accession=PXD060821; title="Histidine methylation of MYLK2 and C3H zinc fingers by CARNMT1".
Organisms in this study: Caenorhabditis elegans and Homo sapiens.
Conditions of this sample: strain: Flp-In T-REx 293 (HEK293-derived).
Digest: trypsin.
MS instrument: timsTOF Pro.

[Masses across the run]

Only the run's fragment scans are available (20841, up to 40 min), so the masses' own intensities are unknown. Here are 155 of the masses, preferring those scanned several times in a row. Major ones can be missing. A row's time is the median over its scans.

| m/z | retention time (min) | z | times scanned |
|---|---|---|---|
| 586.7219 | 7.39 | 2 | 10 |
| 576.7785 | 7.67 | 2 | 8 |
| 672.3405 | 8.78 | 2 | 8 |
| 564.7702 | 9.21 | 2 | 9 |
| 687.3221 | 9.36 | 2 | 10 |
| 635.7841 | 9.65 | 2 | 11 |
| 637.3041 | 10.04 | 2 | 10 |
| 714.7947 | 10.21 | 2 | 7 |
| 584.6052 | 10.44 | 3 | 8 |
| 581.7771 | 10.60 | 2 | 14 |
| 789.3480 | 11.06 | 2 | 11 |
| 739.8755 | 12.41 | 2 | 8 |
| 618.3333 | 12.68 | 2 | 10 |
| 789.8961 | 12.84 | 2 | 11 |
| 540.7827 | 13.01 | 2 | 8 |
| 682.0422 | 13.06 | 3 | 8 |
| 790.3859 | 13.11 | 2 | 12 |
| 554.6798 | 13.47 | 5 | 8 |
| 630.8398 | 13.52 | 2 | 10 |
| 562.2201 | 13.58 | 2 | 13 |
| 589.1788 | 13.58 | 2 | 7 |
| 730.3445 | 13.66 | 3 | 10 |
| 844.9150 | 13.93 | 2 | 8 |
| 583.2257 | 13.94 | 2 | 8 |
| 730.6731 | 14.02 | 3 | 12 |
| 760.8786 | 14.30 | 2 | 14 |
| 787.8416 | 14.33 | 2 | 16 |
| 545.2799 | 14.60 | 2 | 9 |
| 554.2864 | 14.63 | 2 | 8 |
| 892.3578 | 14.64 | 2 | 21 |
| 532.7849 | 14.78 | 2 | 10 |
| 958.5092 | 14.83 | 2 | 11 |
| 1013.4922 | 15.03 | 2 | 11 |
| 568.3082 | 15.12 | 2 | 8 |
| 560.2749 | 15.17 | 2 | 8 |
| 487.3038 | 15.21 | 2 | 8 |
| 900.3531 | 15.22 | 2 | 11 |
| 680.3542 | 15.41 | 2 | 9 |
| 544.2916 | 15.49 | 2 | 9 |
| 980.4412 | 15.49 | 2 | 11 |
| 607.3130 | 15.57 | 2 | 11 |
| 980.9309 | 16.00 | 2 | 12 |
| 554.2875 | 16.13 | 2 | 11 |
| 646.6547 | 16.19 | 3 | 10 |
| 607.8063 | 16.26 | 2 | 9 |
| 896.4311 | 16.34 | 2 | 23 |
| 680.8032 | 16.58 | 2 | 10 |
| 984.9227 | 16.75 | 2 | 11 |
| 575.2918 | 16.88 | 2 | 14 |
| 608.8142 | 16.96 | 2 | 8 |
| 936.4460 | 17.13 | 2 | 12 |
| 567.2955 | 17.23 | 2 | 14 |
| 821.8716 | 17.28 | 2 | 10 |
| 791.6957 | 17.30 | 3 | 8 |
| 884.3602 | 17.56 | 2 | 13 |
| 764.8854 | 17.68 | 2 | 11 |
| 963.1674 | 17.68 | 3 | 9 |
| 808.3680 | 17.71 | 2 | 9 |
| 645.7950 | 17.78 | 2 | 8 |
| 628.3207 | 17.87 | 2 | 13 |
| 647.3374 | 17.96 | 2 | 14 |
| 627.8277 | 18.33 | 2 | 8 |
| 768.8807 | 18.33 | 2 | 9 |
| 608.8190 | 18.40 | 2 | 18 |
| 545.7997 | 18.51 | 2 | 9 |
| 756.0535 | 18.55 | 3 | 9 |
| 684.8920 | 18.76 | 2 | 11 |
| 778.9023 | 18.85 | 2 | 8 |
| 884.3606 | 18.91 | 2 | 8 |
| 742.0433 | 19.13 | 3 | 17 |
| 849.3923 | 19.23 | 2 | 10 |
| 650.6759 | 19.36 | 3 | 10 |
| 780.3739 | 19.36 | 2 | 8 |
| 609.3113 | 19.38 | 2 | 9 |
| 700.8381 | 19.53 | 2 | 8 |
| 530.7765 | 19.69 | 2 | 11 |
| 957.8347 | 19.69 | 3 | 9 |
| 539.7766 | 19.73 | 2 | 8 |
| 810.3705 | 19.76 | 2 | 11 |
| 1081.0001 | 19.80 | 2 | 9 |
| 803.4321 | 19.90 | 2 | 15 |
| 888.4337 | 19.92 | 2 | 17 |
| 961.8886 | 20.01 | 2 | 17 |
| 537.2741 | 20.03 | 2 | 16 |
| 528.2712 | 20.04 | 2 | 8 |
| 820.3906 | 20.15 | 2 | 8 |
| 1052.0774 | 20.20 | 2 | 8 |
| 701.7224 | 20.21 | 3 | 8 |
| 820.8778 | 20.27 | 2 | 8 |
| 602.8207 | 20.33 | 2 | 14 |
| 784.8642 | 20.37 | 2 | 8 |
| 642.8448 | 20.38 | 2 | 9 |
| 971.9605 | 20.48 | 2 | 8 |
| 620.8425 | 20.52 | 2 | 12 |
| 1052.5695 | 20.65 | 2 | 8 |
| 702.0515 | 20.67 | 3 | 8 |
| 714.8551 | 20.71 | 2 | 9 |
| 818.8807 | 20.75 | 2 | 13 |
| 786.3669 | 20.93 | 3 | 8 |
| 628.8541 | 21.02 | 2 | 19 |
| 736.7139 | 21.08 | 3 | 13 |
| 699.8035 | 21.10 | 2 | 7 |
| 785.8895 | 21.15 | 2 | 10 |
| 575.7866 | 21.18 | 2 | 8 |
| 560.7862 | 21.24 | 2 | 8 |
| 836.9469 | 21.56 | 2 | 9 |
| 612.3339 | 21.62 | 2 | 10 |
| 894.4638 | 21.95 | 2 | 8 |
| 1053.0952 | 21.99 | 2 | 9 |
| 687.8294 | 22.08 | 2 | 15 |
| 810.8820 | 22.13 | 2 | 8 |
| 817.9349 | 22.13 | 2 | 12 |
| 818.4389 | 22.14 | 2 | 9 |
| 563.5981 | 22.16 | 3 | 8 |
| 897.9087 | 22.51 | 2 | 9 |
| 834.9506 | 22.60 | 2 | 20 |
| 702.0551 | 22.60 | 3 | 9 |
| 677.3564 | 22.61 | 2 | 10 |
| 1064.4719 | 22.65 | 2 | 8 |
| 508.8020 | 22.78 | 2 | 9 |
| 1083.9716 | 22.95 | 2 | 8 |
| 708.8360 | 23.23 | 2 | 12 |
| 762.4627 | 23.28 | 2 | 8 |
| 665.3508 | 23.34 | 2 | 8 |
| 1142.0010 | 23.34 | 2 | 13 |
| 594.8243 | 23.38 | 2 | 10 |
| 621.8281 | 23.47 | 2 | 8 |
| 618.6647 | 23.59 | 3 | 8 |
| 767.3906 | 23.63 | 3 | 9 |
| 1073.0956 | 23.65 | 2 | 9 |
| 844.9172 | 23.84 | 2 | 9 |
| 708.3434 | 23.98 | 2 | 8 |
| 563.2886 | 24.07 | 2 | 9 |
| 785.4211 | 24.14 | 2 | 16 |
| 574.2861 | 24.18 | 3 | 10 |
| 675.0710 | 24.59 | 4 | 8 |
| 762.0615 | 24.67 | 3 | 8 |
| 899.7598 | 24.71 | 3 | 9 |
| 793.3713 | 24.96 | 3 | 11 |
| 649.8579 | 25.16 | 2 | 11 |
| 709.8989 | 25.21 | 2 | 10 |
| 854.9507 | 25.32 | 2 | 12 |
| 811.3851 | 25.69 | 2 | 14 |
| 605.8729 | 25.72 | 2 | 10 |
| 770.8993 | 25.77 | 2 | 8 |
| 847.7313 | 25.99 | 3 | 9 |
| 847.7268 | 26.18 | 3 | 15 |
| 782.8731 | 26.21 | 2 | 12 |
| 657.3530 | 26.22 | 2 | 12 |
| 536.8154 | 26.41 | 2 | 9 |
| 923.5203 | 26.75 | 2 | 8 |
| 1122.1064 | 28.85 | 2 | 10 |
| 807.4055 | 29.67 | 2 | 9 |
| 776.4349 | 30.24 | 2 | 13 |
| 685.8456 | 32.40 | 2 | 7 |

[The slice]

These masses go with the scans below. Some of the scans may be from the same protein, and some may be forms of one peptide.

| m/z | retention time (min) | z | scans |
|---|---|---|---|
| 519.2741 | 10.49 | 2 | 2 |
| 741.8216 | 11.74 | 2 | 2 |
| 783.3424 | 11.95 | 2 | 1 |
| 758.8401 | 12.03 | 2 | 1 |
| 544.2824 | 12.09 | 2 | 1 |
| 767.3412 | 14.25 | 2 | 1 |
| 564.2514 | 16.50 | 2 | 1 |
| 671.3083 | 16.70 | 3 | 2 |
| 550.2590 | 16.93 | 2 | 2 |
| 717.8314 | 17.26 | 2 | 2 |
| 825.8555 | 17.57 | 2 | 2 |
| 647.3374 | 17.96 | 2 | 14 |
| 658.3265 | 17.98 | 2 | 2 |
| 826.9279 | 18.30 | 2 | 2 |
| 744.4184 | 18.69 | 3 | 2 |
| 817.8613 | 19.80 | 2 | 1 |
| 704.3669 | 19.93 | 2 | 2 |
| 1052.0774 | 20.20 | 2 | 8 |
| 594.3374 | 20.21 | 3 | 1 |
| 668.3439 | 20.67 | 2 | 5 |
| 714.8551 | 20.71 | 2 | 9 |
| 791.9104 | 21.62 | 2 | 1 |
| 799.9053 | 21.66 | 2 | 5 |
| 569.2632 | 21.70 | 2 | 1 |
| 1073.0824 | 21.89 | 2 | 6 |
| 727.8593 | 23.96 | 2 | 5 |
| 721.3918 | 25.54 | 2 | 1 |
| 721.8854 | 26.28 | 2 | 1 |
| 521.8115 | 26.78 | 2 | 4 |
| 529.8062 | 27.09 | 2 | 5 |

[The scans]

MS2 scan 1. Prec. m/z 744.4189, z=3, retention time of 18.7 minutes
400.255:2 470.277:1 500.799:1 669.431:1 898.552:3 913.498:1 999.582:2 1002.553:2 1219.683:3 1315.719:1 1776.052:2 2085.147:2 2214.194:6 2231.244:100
ID: KVNNSSLIGVGYTQTLRPGVK (90%)
Protein: Non-selective voltage-gated ion channel VDAC2 (VDAC2, P45880, Homo sapiens)
Annotated peaks: 400.255 y4, 669.431 y6, 898.552 y8, 999.582 y9, 1219.683 y11, 1002.553 y19++, 913.498 b9, 2085.147 b20, 1315.719 b13-H2O, 2231.244 prec

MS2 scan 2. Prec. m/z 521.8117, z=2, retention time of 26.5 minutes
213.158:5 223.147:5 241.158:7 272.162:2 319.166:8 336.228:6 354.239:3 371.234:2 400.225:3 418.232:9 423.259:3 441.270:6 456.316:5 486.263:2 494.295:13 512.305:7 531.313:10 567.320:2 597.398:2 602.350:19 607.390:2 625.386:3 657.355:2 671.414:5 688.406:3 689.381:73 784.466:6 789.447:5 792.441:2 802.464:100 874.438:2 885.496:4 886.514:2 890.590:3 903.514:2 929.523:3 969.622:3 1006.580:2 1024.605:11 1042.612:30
ID: (+26.02)-LTLSALVDGK (85%)
Protein: Non-selective voltage-gated ion channel VDAC2 (VDAC2, P45880, Homo sapiens)
Annotated peaks: 319.166 y3, 418.232 y4, 531.313 y5, 602.350 y6, 689.381 y7, 802.464 y8, 903.514 y9, 241.158 b2, 354.239 b3, 441.270 b4, 512.305 b5, 625.386 b6, 400.225 y4-H2O, 784.466 y8-H2O, 885.496 y9-H2O, 223.147 b2-H2O, 336.228 b3-H2O, 423.259 b4-H2O, 494.295 b5-H2O, 607.390 b6-H2O, 213.158 a2, 597.398 a6, 1042.612 prec, 272.162 internal-LSA

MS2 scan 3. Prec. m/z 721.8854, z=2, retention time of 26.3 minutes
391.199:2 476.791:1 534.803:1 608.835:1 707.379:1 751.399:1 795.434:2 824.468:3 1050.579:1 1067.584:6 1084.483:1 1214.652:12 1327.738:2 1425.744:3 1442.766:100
ID: DIFN(+0.98)KGFGFGLVK (90%)
Protein: Non-selective voltage-gated ion channel VDAC2 (VDAC2, P45880, Homo sapiens)
Annotated peaks: 824.468 y8, 1067.584 y10, 1214.652 y11, 1327.738 y12, 1442.766 prec

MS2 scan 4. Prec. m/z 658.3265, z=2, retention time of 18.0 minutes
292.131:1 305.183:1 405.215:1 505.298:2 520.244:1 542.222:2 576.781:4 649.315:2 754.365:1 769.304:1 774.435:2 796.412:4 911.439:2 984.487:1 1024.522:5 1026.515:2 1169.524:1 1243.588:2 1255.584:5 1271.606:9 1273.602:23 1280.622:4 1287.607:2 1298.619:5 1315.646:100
ID: YQLDPTASISAK, carrying a sodium ion in place of a proton (+21.982 Da) at an undetermined site (40%)
Protein: Non-selective voltage-gated ion channel VDAC2 (VDAC2, P45880, Homo sapiens), if the peptide is right
Annotated peaks: 305.183 y3, 505.298 y5, 774.435 y8, 911.439 y9, 1024.522 y10, 292.131 b2, 405.215 b3, 542.222 b4, 1169.524 b11, 649.315 prec-H2O++, 1315.646 prec

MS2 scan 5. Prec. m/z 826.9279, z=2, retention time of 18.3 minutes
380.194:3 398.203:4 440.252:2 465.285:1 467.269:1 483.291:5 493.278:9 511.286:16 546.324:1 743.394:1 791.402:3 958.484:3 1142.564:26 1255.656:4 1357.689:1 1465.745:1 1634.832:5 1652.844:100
ID: APQTLPSPEADALAGSK (90%)
Protein: Homeobox protein Hox-C9 (HOXC9, P31274, Homo sapiens)
Annotated peaks: 546.324 y6, 958.484 y10, 1142.564 y12, 1255.656 y13, 791.402 y16++, 398.203 b4, 511.286 b5, 380.194 b4-H2O, 493.278 b5-H2O, 483.291 a5, 1652.844 prec, 440.252 internal-PQTL

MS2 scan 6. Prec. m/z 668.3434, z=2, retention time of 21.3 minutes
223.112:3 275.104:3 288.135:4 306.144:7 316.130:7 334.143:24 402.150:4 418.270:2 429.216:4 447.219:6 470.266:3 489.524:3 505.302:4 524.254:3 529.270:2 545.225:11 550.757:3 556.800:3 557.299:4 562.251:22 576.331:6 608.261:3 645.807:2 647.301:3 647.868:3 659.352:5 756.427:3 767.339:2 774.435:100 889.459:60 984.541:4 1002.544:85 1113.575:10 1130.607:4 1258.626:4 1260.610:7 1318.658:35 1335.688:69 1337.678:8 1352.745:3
ID: (+42.01)-YQLDPTASISAK (70%)
Protein: Non-selective voltage-gated ion channel VDAC2 (VDAC2, P45880, Homo sapiens), if the peptide is right
Annotated peaks: 418.270 y4, 505.302 y5, 576.331 y6, 774.435 y8, 889.459 y9, 1002.544 y10, 1130.607 y11, 334.143 b2, 447.219 b3, 562.251 b4, 756.427 y8-H2O, 984.541 y10-H2O, 1113.575 y11-NH3, 556.800 y11-H2O++, 557.299 y11-NH3++, 316.130 b2-H2O, 429.216 b3-H2O, 545.225 b4-NH3, 306.144 a2

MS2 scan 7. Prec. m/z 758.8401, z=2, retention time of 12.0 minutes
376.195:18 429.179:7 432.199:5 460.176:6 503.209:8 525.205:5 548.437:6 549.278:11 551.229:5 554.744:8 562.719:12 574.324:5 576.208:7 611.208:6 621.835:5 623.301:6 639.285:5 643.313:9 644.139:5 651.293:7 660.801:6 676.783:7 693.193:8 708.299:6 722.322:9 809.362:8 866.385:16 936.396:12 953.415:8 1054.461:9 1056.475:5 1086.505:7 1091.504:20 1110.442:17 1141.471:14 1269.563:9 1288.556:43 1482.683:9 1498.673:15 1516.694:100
ID: VEFSTSGSSNTDTGK (90%)
Protein: Non-selective voltage-gated ion channel VDAC2 (VDAC2, P45880, Homo sapiens)
Annotated peaks: 722.322 y7, 809.362 y8, 866.385 y9, 953.415 y10, 1054.461 y11, 1288.556 y13, 651.293 b6, 936.396 y10-NH3, 623.301 a6

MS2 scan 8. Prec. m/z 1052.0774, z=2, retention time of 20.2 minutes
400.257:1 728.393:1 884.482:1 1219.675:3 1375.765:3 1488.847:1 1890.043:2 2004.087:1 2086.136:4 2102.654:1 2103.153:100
ID: VNNSSLIGVGYTQTLRPGVK (90%)
Protein: Non-selective voltage-gated ion channel VDAC2 (VDAC2, P45880, Homo sapiens)
Annotated peaks: 400.257 y4, 1219.675 y11, 1375.765 y13, 1488.847 y14, 1890.043 y18, 2004.087 y19, 728.393 b7, 884.482 b9, 2103.153 prec

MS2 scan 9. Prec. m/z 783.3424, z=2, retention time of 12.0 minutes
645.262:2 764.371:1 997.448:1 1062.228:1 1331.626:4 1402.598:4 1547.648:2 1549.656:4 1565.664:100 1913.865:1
ID: YLM(+31.99)EEDEDAYKK (40%)
Protein: Large ribosomal subunit protein uL18 (RPL5, P46777, Homo sapiens), if the peptide is right
Annotated peaks: 997.448 y8, 645.262 y10++, 1402.598 y11, 1565.664 prec

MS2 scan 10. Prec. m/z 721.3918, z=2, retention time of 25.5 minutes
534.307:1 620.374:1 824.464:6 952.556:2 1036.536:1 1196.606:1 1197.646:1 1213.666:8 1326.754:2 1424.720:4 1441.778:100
Relative to scan 3, the neutral mass is about 0.99 Da lighter. Shared peaks include scan 3's y8. Moved by the same mass: scan 3's y11 to 1213.666, y12 to 1326.754.
ID: DIFNKGFGFGLVK (99%)
Protein: Non-selective voltage-gated ion channel VDAC2 (VDAC2, P45880, Homo sapiens)
Annotated peaks: 620.374 y6, 824.464 y8, 952.556 y9, 1213.666 y11, 1326.754 y12, 1196.606 b11, 1441.778 prec

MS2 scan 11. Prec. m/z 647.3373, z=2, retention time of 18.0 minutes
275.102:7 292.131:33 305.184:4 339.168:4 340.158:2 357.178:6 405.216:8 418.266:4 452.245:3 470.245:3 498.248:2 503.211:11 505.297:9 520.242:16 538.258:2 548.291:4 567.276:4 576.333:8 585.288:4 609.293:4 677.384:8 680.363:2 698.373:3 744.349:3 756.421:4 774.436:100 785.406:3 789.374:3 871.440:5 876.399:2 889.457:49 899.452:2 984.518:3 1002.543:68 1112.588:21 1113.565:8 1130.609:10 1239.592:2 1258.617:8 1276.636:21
ID: YQLDPTASISAK (99%)
Protein: Non-selective voltage-gated ion channel VDAC2 (VDAC2, P45880, Homo sapiens)
Annotated peaks: 305.184 y3, 418.266 y4, 505.297 y5, 576.333 y6, 677.384 y7, 774.436 y8, 889.457 y9, 1002.543 y10, 1130.609 y11, 292.131 b2, 405.216 b3, 520.242 b4, 789.374 b7, 876.399 b8, 756.421 y8-H2O, 871.440 y9-H2O, 984.518 y10-H2O, 1112.588 y11-H2O, 1113.565 y11-NH3, 275.102 b2-NH3, 503.211 b4-NH3, 357.178 internal-QLD

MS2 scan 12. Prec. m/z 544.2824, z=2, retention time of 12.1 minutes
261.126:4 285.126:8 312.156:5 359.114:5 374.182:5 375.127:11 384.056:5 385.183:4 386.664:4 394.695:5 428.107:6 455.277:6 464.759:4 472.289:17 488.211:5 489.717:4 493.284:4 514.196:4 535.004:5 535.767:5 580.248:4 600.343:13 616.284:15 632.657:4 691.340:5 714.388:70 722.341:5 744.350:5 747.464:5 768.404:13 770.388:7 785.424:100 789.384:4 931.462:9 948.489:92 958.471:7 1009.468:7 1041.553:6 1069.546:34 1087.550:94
ID: (+42.01)-PYANQPTVR (99%)
Protein: DNA-directed RNA polymerase II subunit RPB3 (POLR2C, P19387, Homo sapiens)
Annotated peaks: 472.289 y4, 600.343 y5, 714.388 y6, 785.424 y7, 948.489 y8, 488.211 b4, 616.284 b5, 768.404 y7-NH3, 931.462 y8-NH3, 285.126 b2-H2O, 535.767 prec-NH3++, 1087.550 prec

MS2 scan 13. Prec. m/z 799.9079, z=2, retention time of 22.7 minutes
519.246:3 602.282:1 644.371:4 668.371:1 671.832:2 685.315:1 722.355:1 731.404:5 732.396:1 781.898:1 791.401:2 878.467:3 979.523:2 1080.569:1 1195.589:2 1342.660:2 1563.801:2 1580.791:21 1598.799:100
ID: (+42.01)-LTFDTTFSPNTGKK (85%)
Protein: Non-selective voltage-gated ion channel VDAC2 (VDAC2, P45880, Homo sapiens)
Annotated peaks: 644.371 y6, 731.404 y7, 878.467 y8, 979.523 y9, 1080.569 y10, 1195.589 y11, 1342.660 y12, 671.832 y12++, 722.355 y13++, 519.246 b4, 602.282 b5-H2O, 791.401 prec-NH3++, 1598.799 prec

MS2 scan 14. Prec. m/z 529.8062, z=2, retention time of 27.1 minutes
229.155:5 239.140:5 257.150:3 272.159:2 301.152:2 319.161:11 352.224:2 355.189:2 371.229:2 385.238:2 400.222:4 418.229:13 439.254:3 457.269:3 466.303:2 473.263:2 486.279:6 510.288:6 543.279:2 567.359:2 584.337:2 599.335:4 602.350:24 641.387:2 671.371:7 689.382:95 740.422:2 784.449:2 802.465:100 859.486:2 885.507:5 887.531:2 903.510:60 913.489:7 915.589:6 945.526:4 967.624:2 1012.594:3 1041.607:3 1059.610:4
Compared with scan 2, this peptide measures about 15.99 Da heavier. Recurring here: scan 2's y3, y4, y6, y7, y8 and y9. Moved by the same mass: that scan's b2 to 257.150, b4 to 457.269, b6 to 641.387.
ID: (+42.01)-LTLSALVDGK (85%)
Protein: Non-selective voltage-gated ion channel VDAC2 (VDAC2, P45880, Homo sapiens)
Annotated peaks: 319.161 y3, 418.229 y4, 602.350 y6, 689.382 y7, 802.465 y8, 903.510 y9, 257.150 b2, 457.269 b4, 641.387 b6, 301.152 y3-H2O, 400.222 y4-H2O, 584.337 y6-H2O, 671.371 y7-H2O, 784.449 y8-H2O, 885.507 y9-H2O, 239.140 b2-H2O, 352.224 b3-H2O, 439.254 b4-H2O, 510.288 b5-H2O, 229.155 a2, 272.159 internal-LSA, 371.229 internal-SALV

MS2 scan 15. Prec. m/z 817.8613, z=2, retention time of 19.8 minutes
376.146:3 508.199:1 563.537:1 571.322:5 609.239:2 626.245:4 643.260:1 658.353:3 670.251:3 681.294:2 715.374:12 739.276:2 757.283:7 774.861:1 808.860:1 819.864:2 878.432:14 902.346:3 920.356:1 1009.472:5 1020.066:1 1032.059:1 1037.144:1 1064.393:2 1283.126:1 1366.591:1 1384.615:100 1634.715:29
ID: SYPDYMYGSPGELR (90%)
Protein: Homeobox protein Hox-C9 (HOXC9, P31274, Homo sapiens)
Annotated peaks: 571.322 y5, 658.353 y6, 715.374 y7, 878.432 y8, 1009.472 y9, 1384.615 y12, 626.245 b5, 757.283 b6, 920.356 b7, 1064.393 b9, 1366.591 y12-H2O, 739.276 b6-H2O, 902.346 b7-H2O, 808.860 prec-H2O++, 1634.715 prec, 670.251 internal-PDYMY

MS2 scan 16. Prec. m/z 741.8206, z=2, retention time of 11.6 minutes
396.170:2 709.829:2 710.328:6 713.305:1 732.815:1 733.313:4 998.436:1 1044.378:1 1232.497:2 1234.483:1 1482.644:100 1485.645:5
ID: HIM(+31.99)GQNVADYM(+15.99)R (40%)
Protein: Large ribosomal subunit protein uL18 (RPL5, P46777, Homo sapiens), if the peptide is right
Annotated peaks: 1232.497 y10, 713.305 b6, 998.436 b9, 396.170 b3-H2O, 709.829 prec-CH4SO++, 732.815 prec-H2O++, 733.313 prec-NH3++, 1482.644 prec

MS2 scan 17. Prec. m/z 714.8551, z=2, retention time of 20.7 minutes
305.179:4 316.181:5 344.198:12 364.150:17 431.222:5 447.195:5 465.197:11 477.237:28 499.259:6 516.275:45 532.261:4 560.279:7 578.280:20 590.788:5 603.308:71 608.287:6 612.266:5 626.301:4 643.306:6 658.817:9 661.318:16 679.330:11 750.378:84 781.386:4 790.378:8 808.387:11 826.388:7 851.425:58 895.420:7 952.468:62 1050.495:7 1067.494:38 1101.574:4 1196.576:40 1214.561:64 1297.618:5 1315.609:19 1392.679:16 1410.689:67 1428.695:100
ID: LTFDTTFSPNTGK (99%)
Protein: Non-selective voltage-gated ion channel VDAC2 (VDAC2, P45880, Homo sapiens)
Annotated peaks: 305.179 y3, 516.275 y5, 603.308 y6, 750.378 y7, 851.425 y8, 952.468 y9, 1067.494 y10, 1214.561 y11, 1315.609 y12, 477.237 b4, 578.280 b5, 679.330 b6, 826.388 b7, 1297.618 y12-H2O, 344.198 b3-H2O, 661.318 b6-H2O, 808.387 b7-H2O, 895.420 b8-H2O, 1428.695 prec, 364.150 internal-TFD, 465.197 internal-TFDT

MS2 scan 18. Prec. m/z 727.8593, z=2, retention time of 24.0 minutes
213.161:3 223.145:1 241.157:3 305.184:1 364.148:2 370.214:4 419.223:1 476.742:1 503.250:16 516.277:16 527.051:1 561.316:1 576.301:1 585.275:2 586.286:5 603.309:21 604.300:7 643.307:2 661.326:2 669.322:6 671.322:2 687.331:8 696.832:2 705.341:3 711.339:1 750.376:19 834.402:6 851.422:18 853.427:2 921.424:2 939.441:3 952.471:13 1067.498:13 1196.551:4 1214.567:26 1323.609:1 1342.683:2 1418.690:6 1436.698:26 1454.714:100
Relative to scan 17, this peptide measures about 26.01 Da heavier. Recurring here: that scan's y3, y5, y6, y7, y8, y9, y10 and y11. Moved by the same mass: scan 17's b4 to 503.250, b5 to 604.300, b6 to 705.341.
ID: (+26.02)-LTFDTTFSPNTGK (55%)
Protein: Non-selective voltage-gated ion channel VDAC2 (VDAC2, P45880, Homo sapiens), if the peptide is right
Annotated peaks: 305.184 y3, 419.223 y4, 516.277 y5, 603.309 y6, 750.376 y7, 851.422 y8, 952.471 y9, 476.742 y9++, 1067.498 y10, 1214.567 y11, 241.157 b2, 503.250 b4, 604.300 b5, 705.341 b6, 939.441 b8, 1196.551 y11-H2O, 223.145 b2-H2O, 370.214 b3-H2O, 586.286 b5-H2O, 687.331 b6-H2O, 834.402 b7-H2O, 921.424 b8-H2O, 213.161 a2, 576.301 a5, 1454.714 prec, 364.148 internal-TFD

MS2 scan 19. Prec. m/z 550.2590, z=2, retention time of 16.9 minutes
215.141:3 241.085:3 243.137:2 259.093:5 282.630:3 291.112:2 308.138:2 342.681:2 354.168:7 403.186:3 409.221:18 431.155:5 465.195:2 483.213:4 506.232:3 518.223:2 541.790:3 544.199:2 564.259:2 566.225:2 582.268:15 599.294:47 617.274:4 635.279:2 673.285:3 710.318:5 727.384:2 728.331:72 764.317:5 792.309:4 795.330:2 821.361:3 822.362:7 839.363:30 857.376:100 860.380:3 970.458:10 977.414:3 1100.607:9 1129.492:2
ID: ELEEW(+3.99)YAR (90%)
Protein: Clathrin light chain A (CLTA, P09496, Homo sapiens)
Annotated peaks: 409.221 y3, 599.294 y4, 728.331 y5, 857.376 y6, 970.458 y7, 243.137 b2, 582.268 y4-NH3, 710.318 y5-H2O, 839.363 y6-H2O, 354.168 b3-H2O, 483.213 b4-H2O, 673.285 b5-H2O, 215.141 a2, 259.093 internal-EE

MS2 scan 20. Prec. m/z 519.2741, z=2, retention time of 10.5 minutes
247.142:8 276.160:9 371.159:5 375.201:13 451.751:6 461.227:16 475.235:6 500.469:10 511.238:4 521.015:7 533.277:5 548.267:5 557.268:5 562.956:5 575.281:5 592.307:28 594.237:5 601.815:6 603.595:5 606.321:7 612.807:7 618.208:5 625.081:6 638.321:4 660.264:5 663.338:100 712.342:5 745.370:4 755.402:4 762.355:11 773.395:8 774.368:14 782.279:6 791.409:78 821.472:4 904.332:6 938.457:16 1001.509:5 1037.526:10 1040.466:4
ID: VFQASTQTR (99%)
Protein: Myeloid leukemia factor 1 (MLF1, P58340, Homo sapiens)
Annotated peaks: 592.307 y5, 663.338 y6, 791.409 y7, 938.457 y8, 247.142 b2, 375.201 b3, 533.277 b5, 575.281 y5-NH3, 773.395 y7-H2O, 774.368 y7-NH3, 461.227 y8-NH3++, 1037.526 prec

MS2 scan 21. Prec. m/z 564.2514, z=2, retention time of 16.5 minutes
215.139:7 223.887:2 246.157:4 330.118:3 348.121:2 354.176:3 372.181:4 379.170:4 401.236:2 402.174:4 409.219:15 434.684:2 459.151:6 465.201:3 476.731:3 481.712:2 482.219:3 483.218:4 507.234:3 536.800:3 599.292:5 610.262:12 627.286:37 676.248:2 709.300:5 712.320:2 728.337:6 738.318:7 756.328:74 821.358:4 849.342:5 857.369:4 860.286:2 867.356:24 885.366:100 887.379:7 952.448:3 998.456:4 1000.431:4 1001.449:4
Against scan 19, this peptide measures about 27.98 Da heavier. The peaks in common include scan 19's y3. Shifted by that mass: that scan's y4 to 627.286, y5 to 756.328, y6 to 885.366, y7 to 998.456.
ID: ELEEW(+31.99)YAR (90%)
Protein: Clathrin light chain A (CLTA, P09496, Homo sapiens)
Annotated peaks: 246.157 y2, 409.219 y3, 627.286 y4, 756.328 y5, 885.366 y6, 998.456 y7, 372.181 b3, 610.262 y4-NH3, 738.318 y5-H2O, 867.356 y6-H2O, 434.684 y6-NH3++, 215.139 a2, 348.121 internal-EW(+31.99)

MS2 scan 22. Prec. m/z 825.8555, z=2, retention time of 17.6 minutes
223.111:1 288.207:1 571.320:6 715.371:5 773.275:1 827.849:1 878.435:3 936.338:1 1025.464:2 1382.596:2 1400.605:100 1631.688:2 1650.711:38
Compared with scan 15, the neutral mass is about 15.99 Da heavier. The peaks in common include scan 15's y5, y7 and y8. Shifted by that mass: scan 15's b6 to 773.275, b7 to 936.338, y9 to 1025.464, y12 to 1400.605.
ID: SYPDYM(+15.99)YGSPGELR (90%)
Protein: Homeobox protein Hox-C9 (HOXC9, P31274, Homo sapiens)
Annotated peaks: 288.207 y2, 571.320 y5, 715.371 y7, 878.435 y8, 1025.464 y9, 1400.605 y12, 773.275 b6, 936.338 b7, 1382.596 y12-H2O, 223.111 a2, 1650.711 prec

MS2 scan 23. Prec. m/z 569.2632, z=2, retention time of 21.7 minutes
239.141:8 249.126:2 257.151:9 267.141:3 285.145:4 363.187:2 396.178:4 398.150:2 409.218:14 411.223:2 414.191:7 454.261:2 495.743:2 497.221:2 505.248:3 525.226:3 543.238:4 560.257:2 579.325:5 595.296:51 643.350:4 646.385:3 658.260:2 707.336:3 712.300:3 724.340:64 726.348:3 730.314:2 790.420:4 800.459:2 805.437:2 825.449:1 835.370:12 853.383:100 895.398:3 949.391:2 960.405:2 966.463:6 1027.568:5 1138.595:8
ID: (+42.01)-ELEEWYAR (85%)
Protein: Clathrin light chain A (CLTA, P09496, Homo sapiens)
Annotated peaks: 409.218 y3, 595.296 y4, 724.340 y5, 853.383 y6, 966.463 y7, 285.145 b2, 414.191 b3, 543.238 b4, 835.370 y6-H2O, 396.178 b3-H2O, 525.226 b4-H2O, 257.151 a2, 560.257 prec-H2O++

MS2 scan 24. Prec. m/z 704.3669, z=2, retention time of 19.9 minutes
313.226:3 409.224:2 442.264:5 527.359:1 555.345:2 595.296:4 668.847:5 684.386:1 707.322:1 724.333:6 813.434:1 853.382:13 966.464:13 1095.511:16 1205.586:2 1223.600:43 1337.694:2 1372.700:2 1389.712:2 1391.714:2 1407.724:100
Against scan 23, this peptide measures about 270.21 Da heavier. Shared peaks include that scan's y3, y4, y5, y6 and y7. Shifted by that mass: that scan's b2 to 555.345 (b5 here), b3 to 684.386 (b6 here), b4 to 813.434 (b7 here).
ID: AIKELEEWYAR (99%)
Protein: Clathrin light chain A (CLTA, P09496, Homo sapiens)
Annotated peaks: 409.224 y3, 595.296 y4, 724.333 y5, 853.382 y6, 966.464 y7, 1095.511 y8, 1223.600 y9, 668.847 y10++, 313.226 b3, 442.264 b4, 555.345 b5, 684.386 b6, 813.434 b7, 707.322 y5-NH3, 1205.586 y9-H2O, 1407.724 prec

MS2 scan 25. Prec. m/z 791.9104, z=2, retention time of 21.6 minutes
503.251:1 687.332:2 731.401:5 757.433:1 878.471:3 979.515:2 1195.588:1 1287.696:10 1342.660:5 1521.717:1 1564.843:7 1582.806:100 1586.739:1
ID: (+26.02)-LTFDTTFSPNTGKK (40%)
Protein: Non-selective voltage-gated ion channel VDAC2 (VDAC2, P45880, Homo sapiens), if the peptide is right
Annotated peaks: 731.401 y7, 878.471 y8, 979.515 y9, 1195.588 y11, 1342.660 y12, 503.251 b4, 687.332 b6-H2O, 1582.806 prec

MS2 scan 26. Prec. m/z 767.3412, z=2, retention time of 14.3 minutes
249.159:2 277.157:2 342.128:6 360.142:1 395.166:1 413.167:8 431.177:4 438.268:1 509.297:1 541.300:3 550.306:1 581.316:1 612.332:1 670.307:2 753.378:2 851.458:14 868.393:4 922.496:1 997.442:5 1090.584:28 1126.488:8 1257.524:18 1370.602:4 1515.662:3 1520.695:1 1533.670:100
ID: YLMEEDEDAYKK (99%)
Protein: Large ribosomal subunit protein uL18 (RPL5, P46777, Homo sapiens)
Annotated peaks: 438.268 y3, 509.297 y4, 753.378 y6, 868.393 y7, 997.442 y8, 1126.488 y9, 1257.524 y10, 1370.602 y11, 277.157 b2, 249.159 a2, 1533.670 prec

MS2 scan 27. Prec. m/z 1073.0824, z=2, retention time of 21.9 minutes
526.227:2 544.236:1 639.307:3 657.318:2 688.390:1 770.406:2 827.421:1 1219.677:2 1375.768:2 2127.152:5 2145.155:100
ID: (+42.01)-VNNSSLIGVGYTQTLRPGVK (35%)
Protein: Non-selective voltage-gated ion channel VDAC2 (VDAC2, P45880, Homo sapiens), if the peptide is right
Annotated peaks: 1219.677 y11, 1375.768 y13, 688.390 y13++, 544.236 b5, 657.318 b6, 770.406 b7, 827.421 b8, 526.227 b5-H2O, 639.307 b6-H2O, 2145.155 prec

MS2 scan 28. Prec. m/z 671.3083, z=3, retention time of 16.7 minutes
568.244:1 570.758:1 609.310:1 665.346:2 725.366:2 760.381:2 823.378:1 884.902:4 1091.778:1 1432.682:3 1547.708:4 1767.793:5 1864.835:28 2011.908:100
ID: FPGYDSESKEFNAEVHR (90%)
Protein: Large ribosomal subunit protein uL18 (RPL5, P46777, Homo sapiens)
Annotated peaks: 725.366 y6, 1432.682 y12, 1547.708 y13, 1767.793 y15, 1864.835 y16, 2011.908 prec

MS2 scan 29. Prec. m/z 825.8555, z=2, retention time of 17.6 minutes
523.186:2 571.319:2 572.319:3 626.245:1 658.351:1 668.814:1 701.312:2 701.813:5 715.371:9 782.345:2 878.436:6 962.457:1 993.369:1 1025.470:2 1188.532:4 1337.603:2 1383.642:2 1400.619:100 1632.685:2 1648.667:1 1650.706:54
Same precursor as scan 22 and at about the same time. Recurring here: that scan's y5, y7, y8, y9 and y12.
ID: SYPDYM(+15.99)YGSPGELR (99%)
Protein: Homeobox protein Hox-C9 (HOXC9, P31274, Homo sapiens)
Annotated peaks: 571.319 y5, 658.351 y6, 715.371 y7, 878.436 y8, 1025.470 y9, 1188.532 y10, 1400.619 y12, 782.345 y13++, 626.245 b5, 993.369 b8, 1650.706 prec, 523.186 internal-PDYM(+15.99)

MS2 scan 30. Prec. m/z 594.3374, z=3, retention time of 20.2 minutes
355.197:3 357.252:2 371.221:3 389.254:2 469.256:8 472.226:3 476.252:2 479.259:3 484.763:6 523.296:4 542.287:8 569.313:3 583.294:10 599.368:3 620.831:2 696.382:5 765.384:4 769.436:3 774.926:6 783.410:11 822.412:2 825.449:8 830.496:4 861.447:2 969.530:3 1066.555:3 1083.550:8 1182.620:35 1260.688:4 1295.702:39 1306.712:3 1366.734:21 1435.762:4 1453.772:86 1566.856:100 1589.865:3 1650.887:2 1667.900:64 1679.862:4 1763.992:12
ID: LTLSALVDGKSINAGGHK (99%)
Protein: Non-selective voltage-gated ion channel VDAC2 (VDAC2, P45880, Homo sapiens)
Annotated peaks: 469.256 y5, 583.294 y6, 696.382 y7, 783.410 y8, 484.763 y10++, 1083.550 y11, 1182.620 y12, 1295.702 y13, 1366.734 y14, 1453.772 y15, 1566.856 y16, 1667.900 y17, 599.368 b6, 476.252 y10-NH3++, 1435.762 y15-H2O, 774.926 y16-H2O++, 1650.887 y17-NH3, 825.449 y17-H2O++

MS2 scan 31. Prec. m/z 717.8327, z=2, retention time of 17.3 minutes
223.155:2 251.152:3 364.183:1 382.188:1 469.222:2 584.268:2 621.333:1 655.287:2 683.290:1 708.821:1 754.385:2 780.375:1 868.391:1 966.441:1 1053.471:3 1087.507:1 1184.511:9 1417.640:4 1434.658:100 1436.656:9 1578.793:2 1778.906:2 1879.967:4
ID: HIMGQNVADYMR (90%)
Protein: Large ribosomal subunit protein uL18 (RPL5, P46777, Homo sapiens)
Annotated peaks: 469.222 y3, 655.287 y5, 868.391 y7, 1053.471 y9, 1184.511 y10, 251.152 b2, 382.188 b3, 780.375 b7, 966.441 b9, 364.183 b3-H2O, 223.155 a2, 708.821 prec-H2O++, 1434.658 prec

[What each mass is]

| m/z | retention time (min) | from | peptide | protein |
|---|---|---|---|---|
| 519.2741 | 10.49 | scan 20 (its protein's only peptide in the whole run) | VFQASTQTR | MLF1 (rests on one peptide) |
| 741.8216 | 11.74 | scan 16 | HIM(+31.99)GQNVADYM(+15.99)R (only a guess) | RPL5, if the peptide is right |
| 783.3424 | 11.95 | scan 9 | YLM(+31.99)EEDEDAYKK (only a guess) | RPL5, if the peptide is right |
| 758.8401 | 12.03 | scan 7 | VEFSTSGSSNTDTGK | VDAC2 |
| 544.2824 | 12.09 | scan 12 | (+42.01)-PYANQPTVR | POLR2C |
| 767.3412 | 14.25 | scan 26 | YLMEEDEDAYKK | RPL5 |
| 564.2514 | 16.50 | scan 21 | ELEEW(+31.99)YAR | CLTA |
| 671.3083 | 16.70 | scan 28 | FPGYDSESKEFNAEVHR | RPL5 |
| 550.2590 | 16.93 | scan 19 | ELEEW(+3.99)YAR | CLTA |
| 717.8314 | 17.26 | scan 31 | HIMGQNVADYMR | RPL5 |
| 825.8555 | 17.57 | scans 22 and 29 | SYPDYM(+15.99)YGSPGELR | HOXC9 |
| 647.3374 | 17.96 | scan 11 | YQLDPTASISAK | VDAC2 |
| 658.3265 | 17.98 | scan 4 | YQLDPTASISAK, carrying a sodium ion in place of a proton (+21.982 Da) at an undetermined site (only a guess) | VDAC2, if the peptide is right |
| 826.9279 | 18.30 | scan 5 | APQTLPSPEADALAGSK | HOXC9 |
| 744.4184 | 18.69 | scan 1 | KVNNSSLIGVGYTQTLRPGVK | VDAC2 |
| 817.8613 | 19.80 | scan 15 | SYPDYMYGSPGELR | HOXC9 |
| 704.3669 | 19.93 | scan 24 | AIKELEEWYAR | CLTA |
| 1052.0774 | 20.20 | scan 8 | VNNSSLIGVGYTQTLRPGVK | VDAC2 |
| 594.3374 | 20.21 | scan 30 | LTLSALVDGKSINAGGHK | VDAC2 |
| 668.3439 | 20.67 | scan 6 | (+42.01)-YQLDPTASISAK (uncertain) | VDAC2, if the peptide is right |
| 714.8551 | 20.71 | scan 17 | LTFDTTFSPNTGK | VDAC2 |
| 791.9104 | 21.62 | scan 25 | (+26.02)-LTFDTTFSPNTGKK (only a guess) | VDAC2, if the peptide is right |
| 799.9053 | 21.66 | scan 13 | (+42.01)-LTFDTTFSPNTGKK | VDAC2 |
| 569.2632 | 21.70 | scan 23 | (+42.01)-ELEEWYAR | CLTA |
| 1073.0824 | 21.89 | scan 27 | (+42.01)-VNNSSLIGVGYTQTLRPGVK (only a guess) | VDAC2, if the peptide is right |
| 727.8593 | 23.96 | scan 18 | (+26.02)-LTFDTTFSPNTGK (uncertain) | VDAC2, if the peptide is right |
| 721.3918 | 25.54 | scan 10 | DIFNKGFGFGLVK | VDAC2 |
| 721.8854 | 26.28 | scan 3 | DIFN(+0.98)KGFGFGLVK | VDAC2 |
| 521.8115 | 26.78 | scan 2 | (+26.02)-LTLSALVDGK | VDAC2 |
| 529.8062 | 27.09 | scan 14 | (+42.01)-LTLSALVDGK | VDAC2 |

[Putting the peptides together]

- Scans 1, 2, 3, 7, 8, 10, 11, 13, 14, 17 and 30: 9 peptides of Non-selective voltage-gated ion channel VDAC2 (VDAC2, P45880, Homo sapiens). These scans cover residues 27-39, 50-64, 108-121 and 236-285 of its 294 residues. Scans 4, 6, 18, 25 and 27 may belong here too.
- Scans 5, 15, 22 and 29: 2 peptides of Homeobox protein Hox-C9 (HOXC9, P31274, Homo sapiens). These scans cover residues 137-150 and 153-169 of its 260 residues.
- Scans 19, 21, 23 and 24: 2 peptides of Clathrin light chain A (CLTA, P09496, Homo sapiens). These scans cover residues 139-149 of its 248 residues.
- Scans 26, 28 and 31: 3 peptides of Large ribosomal subunit protein uL18 (RPL5, P46777, Homo sapiens). These scans cover residues 180-196 and 198-221 of its 297 residues. Scans 9 and 16 may belong here too.